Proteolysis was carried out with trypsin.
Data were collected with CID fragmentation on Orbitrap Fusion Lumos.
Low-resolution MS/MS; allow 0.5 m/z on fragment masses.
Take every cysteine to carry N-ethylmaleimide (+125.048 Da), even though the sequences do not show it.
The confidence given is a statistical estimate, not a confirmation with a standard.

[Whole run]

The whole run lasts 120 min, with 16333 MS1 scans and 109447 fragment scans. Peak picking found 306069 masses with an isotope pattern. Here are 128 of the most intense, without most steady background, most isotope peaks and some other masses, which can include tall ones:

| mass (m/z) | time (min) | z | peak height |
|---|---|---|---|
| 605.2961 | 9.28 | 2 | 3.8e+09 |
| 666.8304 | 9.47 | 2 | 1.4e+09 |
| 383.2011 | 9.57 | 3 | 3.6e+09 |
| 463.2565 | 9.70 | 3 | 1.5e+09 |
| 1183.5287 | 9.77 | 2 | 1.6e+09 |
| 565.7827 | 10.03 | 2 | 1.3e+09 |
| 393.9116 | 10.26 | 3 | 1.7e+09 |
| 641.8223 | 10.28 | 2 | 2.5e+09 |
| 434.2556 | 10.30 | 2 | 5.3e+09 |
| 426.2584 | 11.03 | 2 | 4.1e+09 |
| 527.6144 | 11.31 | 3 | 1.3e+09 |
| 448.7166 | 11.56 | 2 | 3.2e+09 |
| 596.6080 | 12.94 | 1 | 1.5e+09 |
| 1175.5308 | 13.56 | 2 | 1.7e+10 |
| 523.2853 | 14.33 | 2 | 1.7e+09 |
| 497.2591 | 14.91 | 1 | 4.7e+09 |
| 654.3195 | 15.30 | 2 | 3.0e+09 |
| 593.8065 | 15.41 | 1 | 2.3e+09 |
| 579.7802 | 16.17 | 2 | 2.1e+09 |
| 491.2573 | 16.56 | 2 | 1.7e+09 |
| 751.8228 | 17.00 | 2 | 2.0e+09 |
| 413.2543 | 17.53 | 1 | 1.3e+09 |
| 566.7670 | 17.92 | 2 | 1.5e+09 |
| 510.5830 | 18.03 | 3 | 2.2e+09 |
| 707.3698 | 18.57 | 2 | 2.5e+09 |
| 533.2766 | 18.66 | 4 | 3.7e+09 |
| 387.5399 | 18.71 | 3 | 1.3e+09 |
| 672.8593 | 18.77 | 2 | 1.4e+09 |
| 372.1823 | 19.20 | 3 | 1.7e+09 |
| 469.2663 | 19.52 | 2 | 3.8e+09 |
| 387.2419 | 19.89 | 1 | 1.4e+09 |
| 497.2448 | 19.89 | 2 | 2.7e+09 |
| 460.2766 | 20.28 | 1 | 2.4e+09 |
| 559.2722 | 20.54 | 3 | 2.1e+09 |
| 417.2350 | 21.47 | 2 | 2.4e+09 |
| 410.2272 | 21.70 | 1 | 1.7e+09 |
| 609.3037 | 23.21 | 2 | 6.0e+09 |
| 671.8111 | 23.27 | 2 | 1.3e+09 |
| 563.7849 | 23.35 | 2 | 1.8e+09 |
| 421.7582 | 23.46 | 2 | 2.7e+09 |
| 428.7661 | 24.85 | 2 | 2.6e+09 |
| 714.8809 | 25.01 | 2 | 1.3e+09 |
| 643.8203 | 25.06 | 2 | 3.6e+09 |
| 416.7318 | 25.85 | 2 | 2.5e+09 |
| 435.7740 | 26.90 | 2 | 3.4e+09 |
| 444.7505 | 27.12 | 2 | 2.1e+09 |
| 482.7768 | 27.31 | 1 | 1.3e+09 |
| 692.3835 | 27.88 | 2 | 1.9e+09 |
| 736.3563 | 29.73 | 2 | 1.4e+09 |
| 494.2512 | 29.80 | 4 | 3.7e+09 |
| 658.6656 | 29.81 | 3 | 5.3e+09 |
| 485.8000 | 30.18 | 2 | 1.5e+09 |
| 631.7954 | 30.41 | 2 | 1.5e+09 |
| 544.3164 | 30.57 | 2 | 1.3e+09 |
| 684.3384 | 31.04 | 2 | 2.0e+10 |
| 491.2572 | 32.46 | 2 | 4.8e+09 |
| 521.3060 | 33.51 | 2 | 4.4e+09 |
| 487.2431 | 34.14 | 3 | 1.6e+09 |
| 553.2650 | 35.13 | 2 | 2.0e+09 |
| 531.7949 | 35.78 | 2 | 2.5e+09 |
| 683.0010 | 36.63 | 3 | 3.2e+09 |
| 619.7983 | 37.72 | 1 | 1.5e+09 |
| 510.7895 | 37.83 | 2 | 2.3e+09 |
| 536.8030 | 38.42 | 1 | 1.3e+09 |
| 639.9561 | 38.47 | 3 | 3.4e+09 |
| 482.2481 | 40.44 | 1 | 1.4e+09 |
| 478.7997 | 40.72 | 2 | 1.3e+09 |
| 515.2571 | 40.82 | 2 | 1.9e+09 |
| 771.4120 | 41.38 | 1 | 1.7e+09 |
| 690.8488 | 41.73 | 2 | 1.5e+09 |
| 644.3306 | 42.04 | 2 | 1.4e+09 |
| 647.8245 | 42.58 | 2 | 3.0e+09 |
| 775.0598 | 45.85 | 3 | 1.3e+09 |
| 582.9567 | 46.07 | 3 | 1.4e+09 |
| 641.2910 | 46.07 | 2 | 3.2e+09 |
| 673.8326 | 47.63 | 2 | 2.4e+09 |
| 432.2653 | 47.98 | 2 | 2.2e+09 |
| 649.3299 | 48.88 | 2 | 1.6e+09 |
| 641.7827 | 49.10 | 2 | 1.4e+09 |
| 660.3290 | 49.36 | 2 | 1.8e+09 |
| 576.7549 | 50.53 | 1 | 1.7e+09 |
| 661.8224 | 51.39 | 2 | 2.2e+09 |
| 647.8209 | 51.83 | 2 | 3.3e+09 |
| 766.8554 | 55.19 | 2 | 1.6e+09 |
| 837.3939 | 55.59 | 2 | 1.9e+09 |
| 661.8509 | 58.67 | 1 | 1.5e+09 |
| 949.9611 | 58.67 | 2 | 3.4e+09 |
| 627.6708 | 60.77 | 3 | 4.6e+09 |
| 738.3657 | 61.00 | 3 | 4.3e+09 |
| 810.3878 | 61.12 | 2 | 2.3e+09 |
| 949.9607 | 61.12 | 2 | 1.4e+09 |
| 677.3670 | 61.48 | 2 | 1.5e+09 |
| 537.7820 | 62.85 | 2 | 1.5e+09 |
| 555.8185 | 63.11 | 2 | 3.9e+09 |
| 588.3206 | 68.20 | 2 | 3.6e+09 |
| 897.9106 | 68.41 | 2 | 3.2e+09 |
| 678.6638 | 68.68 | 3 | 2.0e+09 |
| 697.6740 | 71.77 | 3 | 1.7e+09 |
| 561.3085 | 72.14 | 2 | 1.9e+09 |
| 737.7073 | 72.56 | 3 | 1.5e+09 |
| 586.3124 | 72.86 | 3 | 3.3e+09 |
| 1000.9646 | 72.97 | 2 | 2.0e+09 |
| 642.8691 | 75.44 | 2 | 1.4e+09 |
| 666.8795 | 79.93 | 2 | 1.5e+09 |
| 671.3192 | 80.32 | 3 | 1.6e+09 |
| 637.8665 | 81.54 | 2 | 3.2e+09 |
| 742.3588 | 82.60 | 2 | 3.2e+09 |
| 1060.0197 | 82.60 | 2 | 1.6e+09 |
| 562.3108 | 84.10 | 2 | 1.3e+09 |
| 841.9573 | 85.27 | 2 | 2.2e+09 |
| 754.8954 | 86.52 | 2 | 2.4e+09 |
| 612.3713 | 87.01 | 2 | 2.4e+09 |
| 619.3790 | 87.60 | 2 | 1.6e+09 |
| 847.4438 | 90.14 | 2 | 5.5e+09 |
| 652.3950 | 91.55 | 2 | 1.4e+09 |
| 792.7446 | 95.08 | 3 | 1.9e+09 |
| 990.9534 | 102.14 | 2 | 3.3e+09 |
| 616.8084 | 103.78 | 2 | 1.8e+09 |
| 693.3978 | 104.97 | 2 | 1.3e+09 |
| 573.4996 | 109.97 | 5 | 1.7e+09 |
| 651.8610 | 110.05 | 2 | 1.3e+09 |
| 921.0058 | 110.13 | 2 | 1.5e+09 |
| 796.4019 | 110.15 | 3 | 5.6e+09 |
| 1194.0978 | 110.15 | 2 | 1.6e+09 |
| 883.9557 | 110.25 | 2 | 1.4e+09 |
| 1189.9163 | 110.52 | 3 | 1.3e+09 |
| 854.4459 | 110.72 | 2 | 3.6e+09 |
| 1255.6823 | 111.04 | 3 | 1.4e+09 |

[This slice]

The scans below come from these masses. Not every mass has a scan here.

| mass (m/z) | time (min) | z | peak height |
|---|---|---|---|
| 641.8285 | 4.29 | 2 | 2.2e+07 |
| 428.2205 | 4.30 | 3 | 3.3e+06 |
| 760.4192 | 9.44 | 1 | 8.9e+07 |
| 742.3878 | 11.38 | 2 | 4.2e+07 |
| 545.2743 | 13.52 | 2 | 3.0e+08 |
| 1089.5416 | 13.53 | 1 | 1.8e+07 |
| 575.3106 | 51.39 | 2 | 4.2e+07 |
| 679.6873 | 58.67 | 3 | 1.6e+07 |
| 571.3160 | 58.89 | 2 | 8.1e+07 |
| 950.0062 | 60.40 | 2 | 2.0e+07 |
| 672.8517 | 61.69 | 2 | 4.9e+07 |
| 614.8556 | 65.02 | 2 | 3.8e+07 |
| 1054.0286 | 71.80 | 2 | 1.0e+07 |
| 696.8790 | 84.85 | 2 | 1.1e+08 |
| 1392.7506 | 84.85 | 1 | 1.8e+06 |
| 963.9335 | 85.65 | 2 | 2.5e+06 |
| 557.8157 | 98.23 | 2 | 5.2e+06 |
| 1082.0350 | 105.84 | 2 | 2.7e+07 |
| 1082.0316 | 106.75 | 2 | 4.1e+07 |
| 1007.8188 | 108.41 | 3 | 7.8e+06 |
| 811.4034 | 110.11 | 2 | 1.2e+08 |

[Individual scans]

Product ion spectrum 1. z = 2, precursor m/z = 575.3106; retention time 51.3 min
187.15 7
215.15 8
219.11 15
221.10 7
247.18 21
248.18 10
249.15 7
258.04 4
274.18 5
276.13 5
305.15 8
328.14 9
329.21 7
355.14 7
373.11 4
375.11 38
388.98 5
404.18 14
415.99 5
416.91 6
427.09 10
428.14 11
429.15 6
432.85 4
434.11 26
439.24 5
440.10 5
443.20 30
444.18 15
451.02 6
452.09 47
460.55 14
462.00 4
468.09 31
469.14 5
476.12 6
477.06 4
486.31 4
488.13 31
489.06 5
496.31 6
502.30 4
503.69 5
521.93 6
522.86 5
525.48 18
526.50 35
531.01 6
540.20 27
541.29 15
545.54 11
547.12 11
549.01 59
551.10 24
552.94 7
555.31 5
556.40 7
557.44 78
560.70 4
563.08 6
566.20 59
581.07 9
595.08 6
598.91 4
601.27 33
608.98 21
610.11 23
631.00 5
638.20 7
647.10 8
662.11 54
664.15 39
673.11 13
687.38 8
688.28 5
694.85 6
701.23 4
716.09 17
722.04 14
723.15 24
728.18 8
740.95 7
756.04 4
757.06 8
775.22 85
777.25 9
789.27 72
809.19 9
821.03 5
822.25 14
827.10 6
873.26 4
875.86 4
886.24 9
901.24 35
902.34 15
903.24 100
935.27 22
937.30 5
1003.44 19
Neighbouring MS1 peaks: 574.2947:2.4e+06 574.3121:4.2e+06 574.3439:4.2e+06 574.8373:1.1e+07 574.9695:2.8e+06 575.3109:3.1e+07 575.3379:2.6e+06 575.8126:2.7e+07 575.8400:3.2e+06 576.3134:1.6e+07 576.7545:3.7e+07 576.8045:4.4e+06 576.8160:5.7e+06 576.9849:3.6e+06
Likeliest peptide: VFQLLDGETK (0.99)
Peak assignments: 219.11 a2, 247.18 b2, 375.11 b3, 434.11 y4, 452.09 y8^2, 488.13 b4, 489.06 b4+i, 549.01 y5, 566.20 precursor-H2O^2, 601.27 b5, 662.11 y6, 716.09 b6, 775.22 y7, 886.24 y8-NH3, 903.24 y8, 1003.44 b9

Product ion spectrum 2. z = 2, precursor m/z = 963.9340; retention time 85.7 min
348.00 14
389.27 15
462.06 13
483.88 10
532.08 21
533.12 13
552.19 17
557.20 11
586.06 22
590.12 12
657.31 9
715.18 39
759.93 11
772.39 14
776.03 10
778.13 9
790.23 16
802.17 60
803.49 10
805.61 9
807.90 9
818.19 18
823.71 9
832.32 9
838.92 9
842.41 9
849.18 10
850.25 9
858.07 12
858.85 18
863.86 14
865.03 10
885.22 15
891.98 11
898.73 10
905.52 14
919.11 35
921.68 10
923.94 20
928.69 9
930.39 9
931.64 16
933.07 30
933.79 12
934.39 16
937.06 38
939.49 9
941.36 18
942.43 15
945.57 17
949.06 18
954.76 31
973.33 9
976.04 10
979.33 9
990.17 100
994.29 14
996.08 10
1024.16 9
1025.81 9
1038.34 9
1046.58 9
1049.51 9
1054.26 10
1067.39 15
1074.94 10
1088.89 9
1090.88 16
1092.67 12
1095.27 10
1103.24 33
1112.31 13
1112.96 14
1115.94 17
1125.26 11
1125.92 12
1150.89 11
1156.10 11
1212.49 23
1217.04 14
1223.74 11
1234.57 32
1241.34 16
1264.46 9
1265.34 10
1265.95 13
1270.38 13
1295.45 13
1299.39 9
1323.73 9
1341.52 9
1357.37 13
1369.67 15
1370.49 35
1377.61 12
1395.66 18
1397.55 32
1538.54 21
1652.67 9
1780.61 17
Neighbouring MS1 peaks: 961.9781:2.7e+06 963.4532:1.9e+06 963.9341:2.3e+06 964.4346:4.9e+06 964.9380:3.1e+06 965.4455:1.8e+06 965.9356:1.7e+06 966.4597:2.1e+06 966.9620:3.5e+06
Likeliest peptide: AEESLYMLGMSYYNQK (0.99)
Peak assignments: 389.27 y3, 552.19 y4, 715.18 y5, 802.17 y6, 863.86 y14^2, 933.07 y7, 937.06 b8, 954.76 precursor-H2O^2, 990.17 y8, 994.29 b9, 1103.24 y9, 1125.26 b10, 1212.49 b11, 1234.57 y10, 1357.37 b12-H2O, 1397.55 y11, 1538.54 b13, 1652.67 b14, 1780.61 b15

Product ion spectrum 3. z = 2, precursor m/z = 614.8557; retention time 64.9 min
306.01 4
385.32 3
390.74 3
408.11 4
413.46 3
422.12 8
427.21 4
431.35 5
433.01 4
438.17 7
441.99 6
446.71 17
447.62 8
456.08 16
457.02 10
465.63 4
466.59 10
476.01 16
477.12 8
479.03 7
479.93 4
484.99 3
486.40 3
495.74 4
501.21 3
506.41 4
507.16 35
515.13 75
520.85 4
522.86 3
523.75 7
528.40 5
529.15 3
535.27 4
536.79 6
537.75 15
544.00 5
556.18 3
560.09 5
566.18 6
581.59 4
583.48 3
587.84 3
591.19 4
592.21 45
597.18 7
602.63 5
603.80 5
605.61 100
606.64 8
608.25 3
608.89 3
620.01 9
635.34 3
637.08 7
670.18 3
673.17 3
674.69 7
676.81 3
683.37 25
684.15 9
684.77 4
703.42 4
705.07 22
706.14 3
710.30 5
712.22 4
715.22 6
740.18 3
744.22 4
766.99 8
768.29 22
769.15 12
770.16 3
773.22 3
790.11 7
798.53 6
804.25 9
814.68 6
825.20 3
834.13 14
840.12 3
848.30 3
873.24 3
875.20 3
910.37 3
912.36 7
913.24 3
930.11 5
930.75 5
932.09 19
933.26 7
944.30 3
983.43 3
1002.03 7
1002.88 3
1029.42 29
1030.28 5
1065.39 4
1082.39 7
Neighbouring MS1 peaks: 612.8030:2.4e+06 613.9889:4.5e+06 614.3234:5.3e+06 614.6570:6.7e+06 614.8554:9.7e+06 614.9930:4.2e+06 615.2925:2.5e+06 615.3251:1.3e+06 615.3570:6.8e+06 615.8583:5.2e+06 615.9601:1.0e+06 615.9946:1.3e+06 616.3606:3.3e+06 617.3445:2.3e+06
Likeliest peptide: QAPQVLGLQFK (0.85); another sequence or form (0.15)
Peak assignments: 422.12 y3, 466.59 y8^2, 507.16 b5-NH3, 515.13 y9^2, 535.27 y4, 592.21 y5, 605.61 precursor-H2O^2, 620.01 b6-NH3, 637.08 b6, 705.07 y6, 706.14 y6+i, 804.25 y7, 1029.42 y9, 1030.28 y9+i, 1065.39 b10-NH3, 1082.39 b10

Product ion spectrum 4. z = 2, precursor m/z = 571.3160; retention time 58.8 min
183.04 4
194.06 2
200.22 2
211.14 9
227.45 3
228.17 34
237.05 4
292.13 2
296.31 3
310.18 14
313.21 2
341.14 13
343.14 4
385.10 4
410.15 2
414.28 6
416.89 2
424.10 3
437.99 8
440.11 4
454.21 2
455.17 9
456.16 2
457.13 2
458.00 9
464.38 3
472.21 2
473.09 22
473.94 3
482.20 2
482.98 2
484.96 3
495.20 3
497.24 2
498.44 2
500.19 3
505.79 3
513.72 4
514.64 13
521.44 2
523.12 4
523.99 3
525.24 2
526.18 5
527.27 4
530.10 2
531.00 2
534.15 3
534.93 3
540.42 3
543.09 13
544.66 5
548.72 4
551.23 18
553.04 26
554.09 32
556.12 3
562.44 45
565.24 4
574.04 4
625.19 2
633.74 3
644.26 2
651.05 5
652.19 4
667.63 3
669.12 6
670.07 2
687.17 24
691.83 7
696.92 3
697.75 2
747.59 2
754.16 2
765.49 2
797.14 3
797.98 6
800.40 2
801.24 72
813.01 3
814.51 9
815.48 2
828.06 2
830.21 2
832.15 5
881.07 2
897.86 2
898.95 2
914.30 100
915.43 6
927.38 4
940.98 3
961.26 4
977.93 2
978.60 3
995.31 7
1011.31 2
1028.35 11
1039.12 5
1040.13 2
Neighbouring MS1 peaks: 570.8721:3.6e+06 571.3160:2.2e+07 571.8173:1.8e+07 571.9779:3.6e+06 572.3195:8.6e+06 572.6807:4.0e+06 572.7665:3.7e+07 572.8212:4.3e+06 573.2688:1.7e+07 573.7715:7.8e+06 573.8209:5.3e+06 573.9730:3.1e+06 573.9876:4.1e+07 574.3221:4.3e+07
Likeliest peptide: LNINLTYYK (0.99)
Peak assignments: 211.14 b2-NH3, 228.17 b2, 310.18 y2, 341.14 b3, 437.99 b4-NH3, 455.17 b4 or y3-H2O, 458.00 y7^2, 473.09 y3, 473.94 y3+i, 514.64 y8^2, 551.23 b5-NH3, 556.12 y4-H2O, 562.44 precursor-H2O^2, 574.04 y4, 687.17 y5, 801.24 y6, 914.30 y7, 915.43 y7+i, 995.31 b8, 1028.35 y8

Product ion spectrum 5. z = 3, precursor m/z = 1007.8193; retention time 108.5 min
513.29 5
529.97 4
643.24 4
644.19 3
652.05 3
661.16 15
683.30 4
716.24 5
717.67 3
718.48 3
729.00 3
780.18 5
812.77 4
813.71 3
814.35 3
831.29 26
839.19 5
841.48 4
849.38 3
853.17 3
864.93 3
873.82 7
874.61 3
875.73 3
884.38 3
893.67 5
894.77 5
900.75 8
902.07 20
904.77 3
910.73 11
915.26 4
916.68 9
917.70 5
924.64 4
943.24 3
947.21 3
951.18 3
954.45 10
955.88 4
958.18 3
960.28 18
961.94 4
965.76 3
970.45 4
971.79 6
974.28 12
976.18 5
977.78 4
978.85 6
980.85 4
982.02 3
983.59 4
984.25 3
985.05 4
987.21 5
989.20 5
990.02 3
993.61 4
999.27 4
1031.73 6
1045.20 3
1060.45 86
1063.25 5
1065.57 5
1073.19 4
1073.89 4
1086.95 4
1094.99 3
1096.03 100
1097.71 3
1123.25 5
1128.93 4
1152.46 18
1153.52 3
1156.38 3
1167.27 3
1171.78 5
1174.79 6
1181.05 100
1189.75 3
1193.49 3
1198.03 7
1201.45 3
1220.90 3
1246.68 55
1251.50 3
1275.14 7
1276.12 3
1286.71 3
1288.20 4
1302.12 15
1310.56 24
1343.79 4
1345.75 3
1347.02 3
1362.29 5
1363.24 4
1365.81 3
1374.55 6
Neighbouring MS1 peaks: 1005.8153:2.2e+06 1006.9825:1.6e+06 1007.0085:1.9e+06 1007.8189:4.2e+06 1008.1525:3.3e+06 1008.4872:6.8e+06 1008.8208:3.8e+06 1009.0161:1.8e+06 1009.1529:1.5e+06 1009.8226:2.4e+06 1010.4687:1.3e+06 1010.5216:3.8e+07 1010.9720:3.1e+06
Likeliest peptide: AAMQQMGIAGDDSWGARPLPEYLLDTSK (0.99)
Peak assignments: 661.16 b6, 831.29 b8, 902.07 b9, 916.68 y16^2 or y25^3, 954.45 y26-H2O^3, 974.28 y17^2, 1060.45 y19^2, 1065.57 y9, 1096.03 y20^2, 1152.46 y21^2, 1181.05 y22^2, 1246.68 y23^2, 1302.12 y24-NH3^2 or y24-H2O^2, 1310.56 y24^2

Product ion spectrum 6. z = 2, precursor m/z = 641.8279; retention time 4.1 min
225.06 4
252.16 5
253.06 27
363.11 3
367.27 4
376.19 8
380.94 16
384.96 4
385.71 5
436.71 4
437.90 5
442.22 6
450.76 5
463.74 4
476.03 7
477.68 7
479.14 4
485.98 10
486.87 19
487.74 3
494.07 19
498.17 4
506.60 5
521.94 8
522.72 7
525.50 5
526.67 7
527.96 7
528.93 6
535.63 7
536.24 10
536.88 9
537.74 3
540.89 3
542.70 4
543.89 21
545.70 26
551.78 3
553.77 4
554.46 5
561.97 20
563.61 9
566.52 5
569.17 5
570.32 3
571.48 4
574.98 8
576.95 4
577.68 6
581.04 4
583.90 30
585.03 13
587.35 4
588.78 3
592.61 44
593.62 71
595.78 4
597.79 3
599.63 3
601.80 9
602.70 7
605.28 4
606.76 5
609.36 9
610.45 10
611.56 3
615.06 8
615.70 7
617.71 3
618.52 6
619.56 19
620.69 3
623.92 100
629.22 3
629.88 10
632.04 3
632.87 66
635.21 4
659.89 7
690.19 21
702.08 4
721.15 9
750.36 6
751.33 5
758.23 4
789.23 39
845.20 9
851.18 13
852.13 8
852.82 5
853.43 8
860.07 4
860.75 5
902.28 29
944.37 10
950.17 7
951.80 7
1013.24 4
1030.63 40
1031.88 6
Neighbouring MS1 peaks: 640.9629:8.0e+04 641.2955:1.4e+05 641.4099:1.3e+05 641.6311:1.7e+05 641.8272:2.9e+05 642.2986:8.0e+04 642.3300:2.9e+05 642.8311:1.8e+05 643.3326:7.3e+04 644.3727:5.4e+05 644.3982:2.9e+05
Likeliest peptide: DHQIVQTTANR (0.99)
Peak assignments: 253.06 b2, 363.11 b3-H2O, 380.94 b3, 476.03 b4-H2O, 494.07 b4, 561.97 y5, 632.87 precursor-H2O^2, 690.19 y6, 721.15 b6, 789.23 y7, 902.28 y8, 1030.63 y9

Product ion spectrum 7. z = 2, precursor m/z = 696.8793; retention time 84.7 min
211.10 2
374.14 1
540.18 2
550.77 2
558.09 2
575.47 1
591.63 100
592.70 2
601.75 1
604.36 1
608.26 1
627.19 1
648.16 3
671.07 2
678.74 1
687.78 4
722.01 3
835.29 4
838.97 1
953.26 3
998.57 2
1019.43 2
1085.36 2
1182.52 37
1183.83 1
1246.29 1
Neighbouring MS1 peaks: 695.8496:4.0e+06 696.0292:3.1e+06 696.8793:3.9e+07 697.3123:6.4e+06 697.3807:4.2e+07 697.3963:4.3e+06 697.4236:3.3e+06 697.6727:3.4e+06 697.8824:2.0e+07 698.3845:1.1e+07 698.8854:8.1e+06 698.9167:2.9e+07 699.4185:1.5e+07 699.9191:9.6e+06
Likeliest peptide: PLPSYLNSFNIK (0.99)
Peak assignments: 374.14 y3, 558.09 b5, 591.63 y10^2, 608.26 y5, 648.16 y11^2, 671.07 b6, 687.78 precursor-H2O^2, 722.01 y6, 835.29 y7, 1019.43 b9, 1182.52 y10

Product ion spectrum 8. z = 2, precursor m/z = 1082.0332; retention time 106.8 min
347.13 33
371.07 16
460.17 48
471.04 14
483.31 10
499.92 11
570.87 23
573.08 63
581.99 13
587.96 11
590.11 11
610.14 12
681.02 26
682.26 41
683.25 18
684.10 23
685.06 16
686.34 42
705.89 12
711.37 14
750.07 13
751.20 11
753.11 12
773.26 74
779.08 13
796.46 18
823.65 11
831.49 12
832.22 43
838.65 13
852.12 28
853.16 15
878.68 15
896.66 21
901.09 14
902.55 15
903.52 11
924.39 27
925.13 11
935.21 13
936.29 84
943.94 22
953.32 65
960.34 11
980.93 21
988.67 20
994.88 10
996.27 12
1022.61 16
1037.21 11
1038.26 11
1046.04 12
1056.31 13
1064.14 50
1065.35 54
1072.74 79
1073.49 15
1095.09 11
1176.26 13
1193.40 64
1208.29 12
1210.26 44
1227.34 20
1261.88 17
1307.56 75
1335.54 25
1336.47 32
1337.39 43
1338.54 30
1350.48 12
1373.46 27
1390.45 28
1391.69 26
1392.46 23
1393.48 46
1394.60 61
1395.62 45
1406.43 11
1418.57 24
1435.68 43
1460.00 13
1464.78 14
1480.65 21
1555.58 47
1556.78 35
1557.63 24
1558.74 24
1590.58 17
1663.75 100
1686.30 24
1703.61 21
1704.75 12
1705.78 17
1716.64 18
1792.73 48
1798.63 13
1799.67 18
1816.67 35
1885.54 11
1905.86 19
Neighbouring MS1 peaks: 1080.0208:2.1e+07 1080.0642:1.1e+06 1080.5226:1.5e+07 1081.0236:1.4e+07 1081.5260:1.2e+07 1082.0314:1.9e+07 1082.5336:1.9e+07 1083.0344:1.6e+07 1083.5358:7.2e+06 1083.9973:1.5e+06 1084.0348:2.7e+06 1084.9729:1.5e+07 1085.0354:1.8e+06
Likeliest peptide: QEIECQNQEYSLLLSIK (0.99)
Peak assignments: 347.13 y3, 371.07 b3, 460.17 y4, 499.92 b4, 573.08 y5, 686.34 y6, 773.26 y7, 832.22 y13^2, 936.29 y8, 953.32 y15^2 or b7-NH3, 1065.35 y9, 1072.74 precursor-H2O^2, 1193.40 y10, 1227.34 b9, 1307.56 y11, 1373.46 b10-NH3, 1390.45 b10, 1418.57 y12-NH3, 1435.68 y12, 1590.58 b12, 1663.75 y13, 1703.61 b13, 1704.75 b13+i, 1792.73 y14, 1798.63 b14-H2O, 1799.67 b14-NH3, 1816.67 b14, 1905.86 y15

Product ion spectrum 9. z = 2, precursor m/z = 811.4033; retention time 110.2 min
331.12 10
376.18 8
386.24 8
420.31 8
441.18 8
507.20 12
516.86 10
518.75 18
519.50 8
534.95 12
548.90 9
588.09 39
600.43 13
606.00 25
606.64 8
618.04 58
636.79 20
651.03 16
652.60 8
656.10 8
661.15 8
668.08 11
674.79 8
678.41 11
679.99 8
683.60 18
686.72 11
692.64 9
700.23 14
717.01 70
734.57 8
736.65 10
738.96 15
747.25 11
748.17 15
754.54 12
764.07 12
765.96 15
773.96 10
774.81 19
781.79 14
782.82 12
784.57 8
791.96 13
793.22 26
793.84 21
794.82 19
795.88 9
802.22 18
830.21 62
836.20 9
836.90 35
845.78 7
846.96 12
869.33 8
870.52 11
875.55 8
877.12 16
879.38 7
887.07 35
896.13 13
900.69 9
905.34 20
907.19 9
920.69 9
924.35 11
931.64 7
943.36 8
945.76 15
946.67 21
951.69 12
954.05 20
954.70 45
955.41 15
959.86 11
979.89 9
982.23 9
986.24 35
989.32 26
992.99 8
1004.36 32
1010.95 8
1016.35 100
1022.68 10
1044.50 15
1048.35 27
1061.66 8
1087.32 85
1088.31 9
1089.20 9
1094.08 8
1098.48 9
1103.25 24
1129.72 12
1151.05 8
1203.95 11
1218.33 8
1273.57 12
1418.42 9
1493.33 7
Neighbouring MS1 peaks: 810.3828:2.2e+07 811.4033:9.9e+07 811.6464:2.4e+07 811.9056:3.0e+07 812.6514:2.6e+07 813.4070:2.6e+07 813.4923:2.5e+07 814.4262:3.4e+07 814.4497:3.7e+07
Likeliest peptide: FGSGWAWLVVDEAGK (0.99)
Peak assignments: 534.95 b5, 588.09 b6-H2O, 606.00 b6, 618.04 y6, 717.01 y7, 802.22 precursor-H2O^2, 830.21 y8, 905.34 b8, 986.24 b9-H2O, 1004.36 b9, 1016.35 y9, 1087.32 y10, 1088.31 y10+i, 1103.25 b10, 1218.33 b11, 1273.57 y11, 1418.42 b13

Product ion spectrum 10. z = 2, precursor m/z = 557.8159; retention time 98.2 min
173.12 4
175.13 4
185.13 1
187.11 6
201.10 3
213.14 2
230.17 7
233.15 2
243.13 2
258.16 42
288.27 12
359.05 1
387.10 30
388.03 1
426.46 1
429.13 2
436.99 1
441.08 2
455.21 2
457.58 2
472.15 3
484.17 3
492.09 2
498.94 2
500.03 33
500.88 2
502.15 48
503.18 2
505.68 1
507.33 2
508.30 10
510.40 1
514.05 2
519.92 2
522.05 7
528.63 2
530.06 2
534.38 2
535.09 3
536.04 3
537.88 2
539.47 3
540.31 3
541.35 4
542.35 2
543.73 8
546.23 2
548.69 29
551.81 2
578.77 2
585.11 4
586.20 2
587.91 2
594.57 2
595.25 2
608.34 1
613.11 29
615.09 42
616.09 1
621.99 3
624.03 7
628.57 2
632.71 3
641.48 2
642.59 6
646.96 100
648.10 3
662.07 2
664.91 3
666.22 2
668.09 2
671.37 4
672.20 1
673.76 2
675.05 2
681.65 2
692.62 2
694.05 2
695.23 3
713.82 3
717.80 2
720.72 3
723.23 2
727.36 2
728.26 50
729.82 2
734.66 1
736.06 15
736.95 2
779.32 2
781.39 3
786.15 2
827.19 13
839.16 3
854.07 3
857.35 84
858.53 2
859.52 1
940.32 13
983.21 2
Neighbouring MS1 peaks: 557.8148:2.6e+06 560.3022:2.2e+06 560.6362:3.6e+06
Likeliest peptide: AWELIDVIR (0.99)
Peak assignments: 175.13 y1, 258.16 b2, 288.27 y2, 387.10 y3 or b3, 429.13 y7^2, 484.17 y4-H2O, 500.03 b4, 500.88 b4+i, 502.15 y4, 503.18 y4+i, 548.69 precursor-H2O^2, 613.11 b5, 615.09 y5, 616.09 y5+i, 728.26 y6, 827.19 b7, 857.35 y7, 858.53 y7+i, 940.32 b8

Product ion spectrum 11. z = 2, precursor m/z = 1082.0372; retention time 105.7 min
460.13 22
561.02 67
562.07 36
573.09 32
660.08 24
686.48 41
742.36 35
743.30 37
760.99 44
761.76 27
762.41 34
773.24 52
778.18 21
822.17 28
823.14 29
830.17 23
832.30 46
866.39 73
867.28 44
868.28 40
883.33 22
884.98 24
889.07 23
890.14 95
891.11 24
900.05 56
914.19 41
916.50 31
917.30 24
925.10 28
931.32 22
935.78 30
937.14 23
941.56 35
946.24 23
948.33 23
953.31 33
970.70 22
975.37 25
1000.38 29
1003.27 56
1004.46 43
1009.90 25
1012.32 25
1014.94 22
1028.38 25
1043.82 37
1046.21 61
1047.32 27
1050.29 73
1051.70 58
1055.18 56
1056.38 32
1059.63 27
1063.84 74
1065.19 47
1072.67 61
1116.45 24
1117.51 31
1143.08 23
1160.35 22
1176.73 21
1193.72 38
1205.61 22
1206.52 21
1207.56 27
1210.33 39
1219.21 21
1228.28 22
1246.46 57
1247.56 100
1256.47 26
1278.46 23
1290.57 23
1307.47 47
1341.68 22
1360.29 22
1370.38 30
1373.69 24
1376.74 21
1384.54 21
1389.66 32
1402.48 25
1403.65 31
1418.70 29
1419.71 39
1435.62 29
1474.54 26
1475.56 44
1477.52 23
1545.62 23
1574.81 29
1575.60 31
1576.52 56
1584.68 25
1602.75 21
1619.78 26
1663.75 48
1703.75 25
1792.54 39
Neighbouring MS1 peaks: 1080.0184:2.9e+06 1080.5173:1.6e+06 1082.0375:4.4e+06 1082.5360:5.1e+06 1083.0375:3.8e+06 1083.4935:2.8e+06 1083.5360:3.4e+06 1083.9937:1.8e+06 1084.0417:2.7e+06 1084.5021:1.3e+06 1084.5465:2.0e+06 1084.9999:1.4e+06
The same precursor as scan 8. Recurring here: scan 8's y7, y9, y10, y11, y12, y13, y13^2 and y14.
Likeliest peptide: QEIECQNQEYSLLLSIK (0.99)
Peak assignments: 460.13 y4, 573.09 y5, 686.48 y6, 773.24 y7, 832.30 y13^2, 953.31 y15^2 or b7-NH3, 1065.19 y9, 1072.67 precursor-H2O^2, 1193.72 y10, 1290.57 y11-NH3, 1307.47 y11, 1435.62 y12, 1477.52 b11, 1663.75 y13, 1703.75 b13, 1792.54 y14

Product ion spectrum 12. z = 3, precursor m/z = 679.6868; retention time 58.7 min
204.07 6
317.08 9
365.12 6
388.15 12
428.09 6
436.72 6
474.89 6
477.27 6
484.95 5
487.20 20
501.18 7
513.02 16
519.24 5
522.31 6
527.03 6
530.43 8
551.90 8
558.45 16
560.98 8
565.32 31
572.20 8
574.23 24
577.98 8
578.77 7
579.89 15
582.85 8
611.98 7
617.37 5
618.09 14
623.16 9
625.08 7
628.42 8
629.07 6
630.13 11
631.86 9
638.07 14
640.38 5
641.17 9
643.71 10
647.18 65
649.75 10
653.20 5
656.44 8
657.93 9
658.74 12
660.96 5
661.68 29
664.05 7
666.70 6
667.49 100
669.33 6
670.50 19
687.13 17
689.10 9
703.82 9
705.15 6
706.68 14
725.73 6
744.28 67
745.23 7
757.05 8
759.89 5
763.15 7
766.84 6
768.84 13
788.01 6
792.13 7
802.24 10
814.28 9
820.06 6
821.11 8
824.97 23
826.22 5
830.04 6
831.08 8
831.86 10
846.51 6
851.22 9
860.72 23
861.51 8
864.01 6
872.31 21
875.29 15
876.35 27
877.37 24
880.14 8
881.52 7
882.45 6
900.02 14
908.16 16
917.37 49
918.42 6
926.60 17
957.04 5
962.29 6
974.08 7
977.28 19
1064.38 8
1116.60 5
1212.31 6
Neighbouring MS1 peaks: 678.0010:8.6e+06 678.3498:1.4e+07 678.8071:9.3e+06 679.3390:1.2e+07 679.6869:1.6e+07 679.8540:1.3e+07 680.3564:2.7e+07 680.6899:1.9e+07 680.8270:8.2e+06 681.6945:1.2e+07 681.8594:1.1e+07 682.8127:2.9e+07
Likeliest peptide: KGDILTEGYSTQGGELALGK (0.99)
Peak assignments: 204.07 y2, 317.08 y3, 388.15 y4, 487.20 y10^2, 501.18 y5, 527.03 b5, 574.23 b11-H2O^2, 630.13 y6, 631.86 y13-H2O^2, 641.17 y13^2, 647.18 b12^2, 669.33 y7-H2O, 687.13 y7, 705.15 y14^2, 744.28 y8, 745.23 y8+i, 768.84 b15^2, 814.28 b8, 860.72 b17^2, 872.31 y9, 917.37 b18^2, 926.60 y18^2, 977.28 b9, 1064.38 b10

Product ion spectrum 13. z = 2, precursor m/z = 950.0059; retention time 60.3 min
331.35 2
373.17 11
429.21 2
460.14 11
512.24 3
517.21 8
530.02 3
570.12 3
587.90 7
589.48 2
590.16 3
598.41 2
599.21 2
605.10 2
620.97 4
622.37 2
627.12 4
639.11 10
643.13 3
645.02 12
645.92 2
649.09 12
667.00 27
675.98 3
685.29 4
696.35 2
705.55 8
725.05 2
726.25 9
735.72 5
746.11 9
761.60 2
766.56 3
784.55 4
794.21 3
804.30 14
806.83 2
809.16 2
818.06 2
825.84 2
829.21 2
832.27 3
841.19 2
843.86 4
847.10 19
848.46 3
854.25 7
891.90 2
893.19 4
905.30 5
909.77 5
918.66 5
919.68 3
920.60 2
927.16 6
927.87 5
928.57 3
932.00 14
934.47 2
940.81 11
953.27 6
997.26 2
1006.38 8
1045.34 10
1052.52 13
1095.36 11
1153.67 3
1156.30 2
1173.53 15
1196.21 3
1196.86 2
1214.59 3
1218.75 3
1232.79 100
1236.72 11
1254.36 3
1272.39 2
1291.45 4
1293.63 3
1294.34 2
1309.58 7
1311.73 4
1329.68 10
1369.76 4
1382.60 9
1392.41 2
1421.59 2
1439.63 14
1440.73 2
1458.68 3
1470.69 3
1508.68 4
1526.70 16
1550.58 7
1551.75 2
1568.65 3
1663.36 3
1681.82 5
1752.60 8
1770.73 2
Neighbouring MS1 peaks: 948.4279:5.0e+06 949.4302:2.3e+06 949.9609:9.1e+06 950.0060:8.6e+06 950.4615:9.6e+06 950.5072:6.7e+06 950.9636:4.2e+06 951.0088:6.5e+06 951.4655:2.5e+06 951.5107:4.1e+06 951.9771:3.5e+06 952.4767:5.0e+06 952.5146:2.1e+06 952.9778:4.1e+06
Likeliest peptide: VIVEEGVQVVTTGAGSPEK (0.99)
Peak assignments: 373.17 y3, 460.14 y4, 517.21 y5, 645.02 y7, 645.92 y7+i, 726.25 b7, 746.11 y8, 794.21 y16^2, 829.21 y9-H2O, 843.86 y17^2, 847.10 y9, 854.25 b8, 940.81 precursor-H2O^2, 953.27 b9, 1045.34 y11, 1052.52 b10, 1153.67 b11, 1173.53 y12, 1236.72 b12-H2O, 1293.63 b13-H2O, 1329.68 y14, 1382.60 b14, 1421.59 b15-H2O, 1439.63 b15, 1458.68 y15, 1508.68 b16-H2O, 1526.70 b16, 1752.60 b18

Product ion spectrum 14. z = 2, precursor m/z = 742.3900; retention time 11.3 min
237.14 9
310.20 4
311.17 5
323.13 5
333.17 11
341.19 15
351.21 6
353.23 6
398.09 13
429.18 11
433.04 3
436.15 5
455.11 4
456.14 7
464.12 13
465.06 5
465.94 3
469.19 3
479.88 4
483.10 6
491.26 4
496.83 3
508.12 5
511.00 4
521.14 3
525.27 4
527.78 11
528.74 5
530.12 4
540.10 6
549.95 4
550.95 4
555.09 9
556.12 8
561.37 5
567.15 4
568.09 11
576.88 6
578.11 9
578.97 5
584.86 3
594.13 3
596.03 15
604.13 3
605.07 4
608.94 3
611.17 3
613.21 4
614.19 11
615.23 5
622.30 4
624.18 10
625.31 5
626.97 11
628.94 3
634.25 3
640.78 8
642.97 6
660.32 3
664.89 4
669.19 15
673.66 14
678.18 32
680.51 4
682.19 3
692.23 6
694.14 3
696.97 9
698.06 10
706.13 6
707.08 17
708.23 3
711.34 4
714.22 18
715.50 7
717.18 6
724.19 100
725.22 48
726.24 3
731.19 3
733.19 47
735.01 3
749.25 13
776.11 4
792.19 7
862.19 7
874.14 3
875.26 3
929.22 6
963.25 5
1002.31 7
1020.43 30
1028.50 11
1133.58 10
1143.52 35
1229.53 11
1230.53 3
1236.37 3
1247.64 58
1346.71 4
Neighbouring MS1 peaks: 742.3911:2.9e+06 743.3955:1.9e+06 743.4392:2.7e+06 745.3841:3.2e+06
Likeliest peptide: HVNIGTIGHVDHGK (0.99)
Peak assignments: 237.14 b2, 333.17 b3-H2O, 341.19 y3, 351.21 b3, 436.15 a4, 456.14 y4, 464.12 b4, 465.06 b4+i, 521.14 b5, 555.09 y5, 622.30 b6, 624.18 y12^2, 669.19 b13^2, 673.66 y13^2, 692.23 y6, 733.19 precursor-H2O^2, 749.25 y7, 1020.43 y10, 1028.50 b10, 1133.58 y11, 1143.52 b11, 1229.53 y12-H2O, 1247.64 y12, 1346.71 y13

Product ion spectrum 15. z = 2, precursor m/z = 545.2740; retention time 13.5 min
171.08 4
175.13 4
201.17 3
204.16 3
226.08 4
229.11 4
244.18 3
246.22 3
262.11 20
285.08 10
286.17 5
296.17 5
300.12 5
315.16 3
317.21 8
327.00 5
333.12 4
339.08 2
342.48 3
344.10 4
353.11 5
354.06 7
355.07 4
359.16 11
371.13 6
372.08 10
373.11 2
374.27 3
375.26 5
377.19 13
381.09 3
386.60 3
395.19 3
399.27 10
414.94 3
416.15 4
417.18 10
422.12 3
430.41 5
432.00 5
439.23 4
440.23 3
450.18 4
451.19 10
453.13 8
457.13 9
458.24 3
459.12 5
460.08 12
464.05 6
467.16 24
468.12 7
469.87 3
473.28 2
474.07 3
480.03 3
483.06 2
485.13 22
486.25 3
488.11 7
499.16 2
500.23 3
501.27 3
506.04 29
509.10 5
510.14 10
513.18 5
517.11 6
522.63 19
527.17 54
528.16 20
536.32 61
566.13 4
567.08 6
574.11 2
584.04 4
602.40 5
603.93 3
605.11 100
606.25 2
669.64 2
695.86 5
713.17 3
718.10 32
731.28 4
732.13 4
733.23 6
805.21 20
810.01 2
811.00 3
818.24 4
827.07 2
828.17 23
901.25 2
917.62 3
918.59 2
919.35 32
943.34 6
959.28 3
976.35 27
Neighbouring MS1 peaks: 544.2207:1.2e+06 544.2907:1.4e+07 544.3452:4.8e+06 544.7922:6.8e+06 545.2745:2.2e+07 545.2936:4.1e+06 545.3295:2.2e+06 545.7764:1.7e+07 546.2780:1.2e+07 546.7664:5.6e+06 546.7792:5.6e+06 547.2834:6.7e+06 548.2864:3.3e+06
Likeliest peptide: IGNSIVEDDK (0.99)
Peak assignments: 171.08 b2, 262.11 y2, 285.08 b3, 344.10 a4, 354.06 b4-H2O, 372.08 b4, 373.11 b4+i, 377.19 y3, 451.19 y8-H2O^2, 457.13 a5, 460.08 y8^2, 467.16 b5-H2O, 485.13 b5, 486.25 b5+i, 488.11 y4-H2O, 506.04 y4, 536.32 precursor-H2O^2, 566.13 b6-H2O, 605.11 y5, 606.25 y5+i, 713.17 b7, 718.10 y6, 805.21 y7, 828.17 b8, 919.35 y8, 943.34 b9, 976.35 y9

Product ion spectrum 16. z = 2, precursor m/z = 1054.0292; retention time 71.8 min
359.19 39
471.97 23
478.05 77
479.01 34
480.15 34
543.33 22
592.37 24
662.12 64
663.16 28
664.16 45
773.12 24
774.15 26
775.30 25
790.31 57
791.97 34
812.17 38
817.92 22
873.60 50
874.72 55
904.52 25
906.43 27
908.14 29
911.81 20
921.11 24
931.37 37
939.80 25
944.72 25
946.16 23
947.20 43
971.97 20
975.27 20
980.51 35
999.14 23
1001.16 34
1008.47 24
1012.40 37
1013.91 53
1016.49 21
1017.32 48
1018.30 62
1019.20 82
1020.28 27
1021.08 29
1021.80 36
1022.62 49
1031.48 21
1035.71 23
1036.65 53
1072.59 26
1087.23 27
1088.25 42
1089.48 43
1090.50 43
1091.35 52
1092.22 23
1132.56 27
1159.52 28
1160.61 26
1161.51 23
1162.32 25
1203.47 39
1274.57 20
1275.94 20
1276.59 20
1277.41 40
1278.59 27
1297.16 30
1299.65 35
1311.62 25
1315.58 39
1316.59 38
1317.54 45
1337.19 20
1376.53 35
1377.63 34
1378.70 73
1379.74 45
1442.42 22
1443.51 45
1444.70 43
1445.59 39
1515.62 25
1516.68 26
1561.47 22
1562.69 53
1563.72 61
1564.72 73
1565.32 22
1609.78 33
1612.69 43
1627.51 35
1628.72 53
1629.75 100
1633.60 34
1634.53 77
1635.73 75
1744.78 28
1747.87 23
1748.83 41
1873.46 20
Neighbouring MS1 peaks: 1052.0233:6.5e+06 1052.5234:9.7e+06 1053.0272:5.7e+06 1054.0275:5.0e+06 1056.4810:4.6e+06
Likeliest peptide: no peptide assigned

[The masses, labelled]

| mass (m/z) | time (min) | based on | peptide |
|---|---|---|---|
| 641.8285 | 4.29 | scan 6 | DHQIVQTTANR |
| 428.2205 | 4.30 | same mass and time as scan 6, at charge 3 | DHQIVQTTANR |
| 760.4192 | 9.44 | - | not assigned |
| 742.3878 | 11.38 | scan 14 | HVNIGTIGHVDHGK |
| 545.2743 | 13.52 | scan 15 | IGNSIVEDDK |
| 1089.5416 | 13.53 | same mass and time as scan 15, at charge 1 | IGNSIVEDDK |
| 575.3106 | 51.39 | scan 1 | VFQLLDGETK |
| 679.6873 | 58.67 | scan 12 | KGDILTEGYSTQGGELALGK |
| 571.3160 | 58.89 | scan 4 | LNINLTYYK |
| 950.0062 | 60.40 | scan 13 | VIVEEGVQVVTTGAGSPEK |
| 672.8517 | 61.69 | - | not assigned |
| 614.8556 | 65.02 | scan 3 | QAPQVLGLQFK |
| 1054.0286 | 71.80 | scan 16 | not assigned |
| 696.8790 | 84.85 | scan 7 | PLPSYLNSFNIK |
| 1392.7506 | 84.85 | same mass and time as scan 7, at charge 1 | PLPSYLNSFNIK |
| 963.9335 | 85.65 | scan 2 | AEESLYMLGMSYYNQK |
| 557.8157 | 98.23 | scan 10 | AWELIDVIR |
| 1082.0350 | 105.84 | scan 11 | QEIECQNQEYSLLLSIK |
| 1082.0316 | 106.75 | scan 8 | QEIECQNQEYSLLLSIK |
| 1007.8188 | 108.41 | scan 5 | AAMQQMGIAGDDSWGARPLPEYLLDTSK |
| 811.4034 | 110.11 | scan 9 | FGSGWAWLVVDEAGK |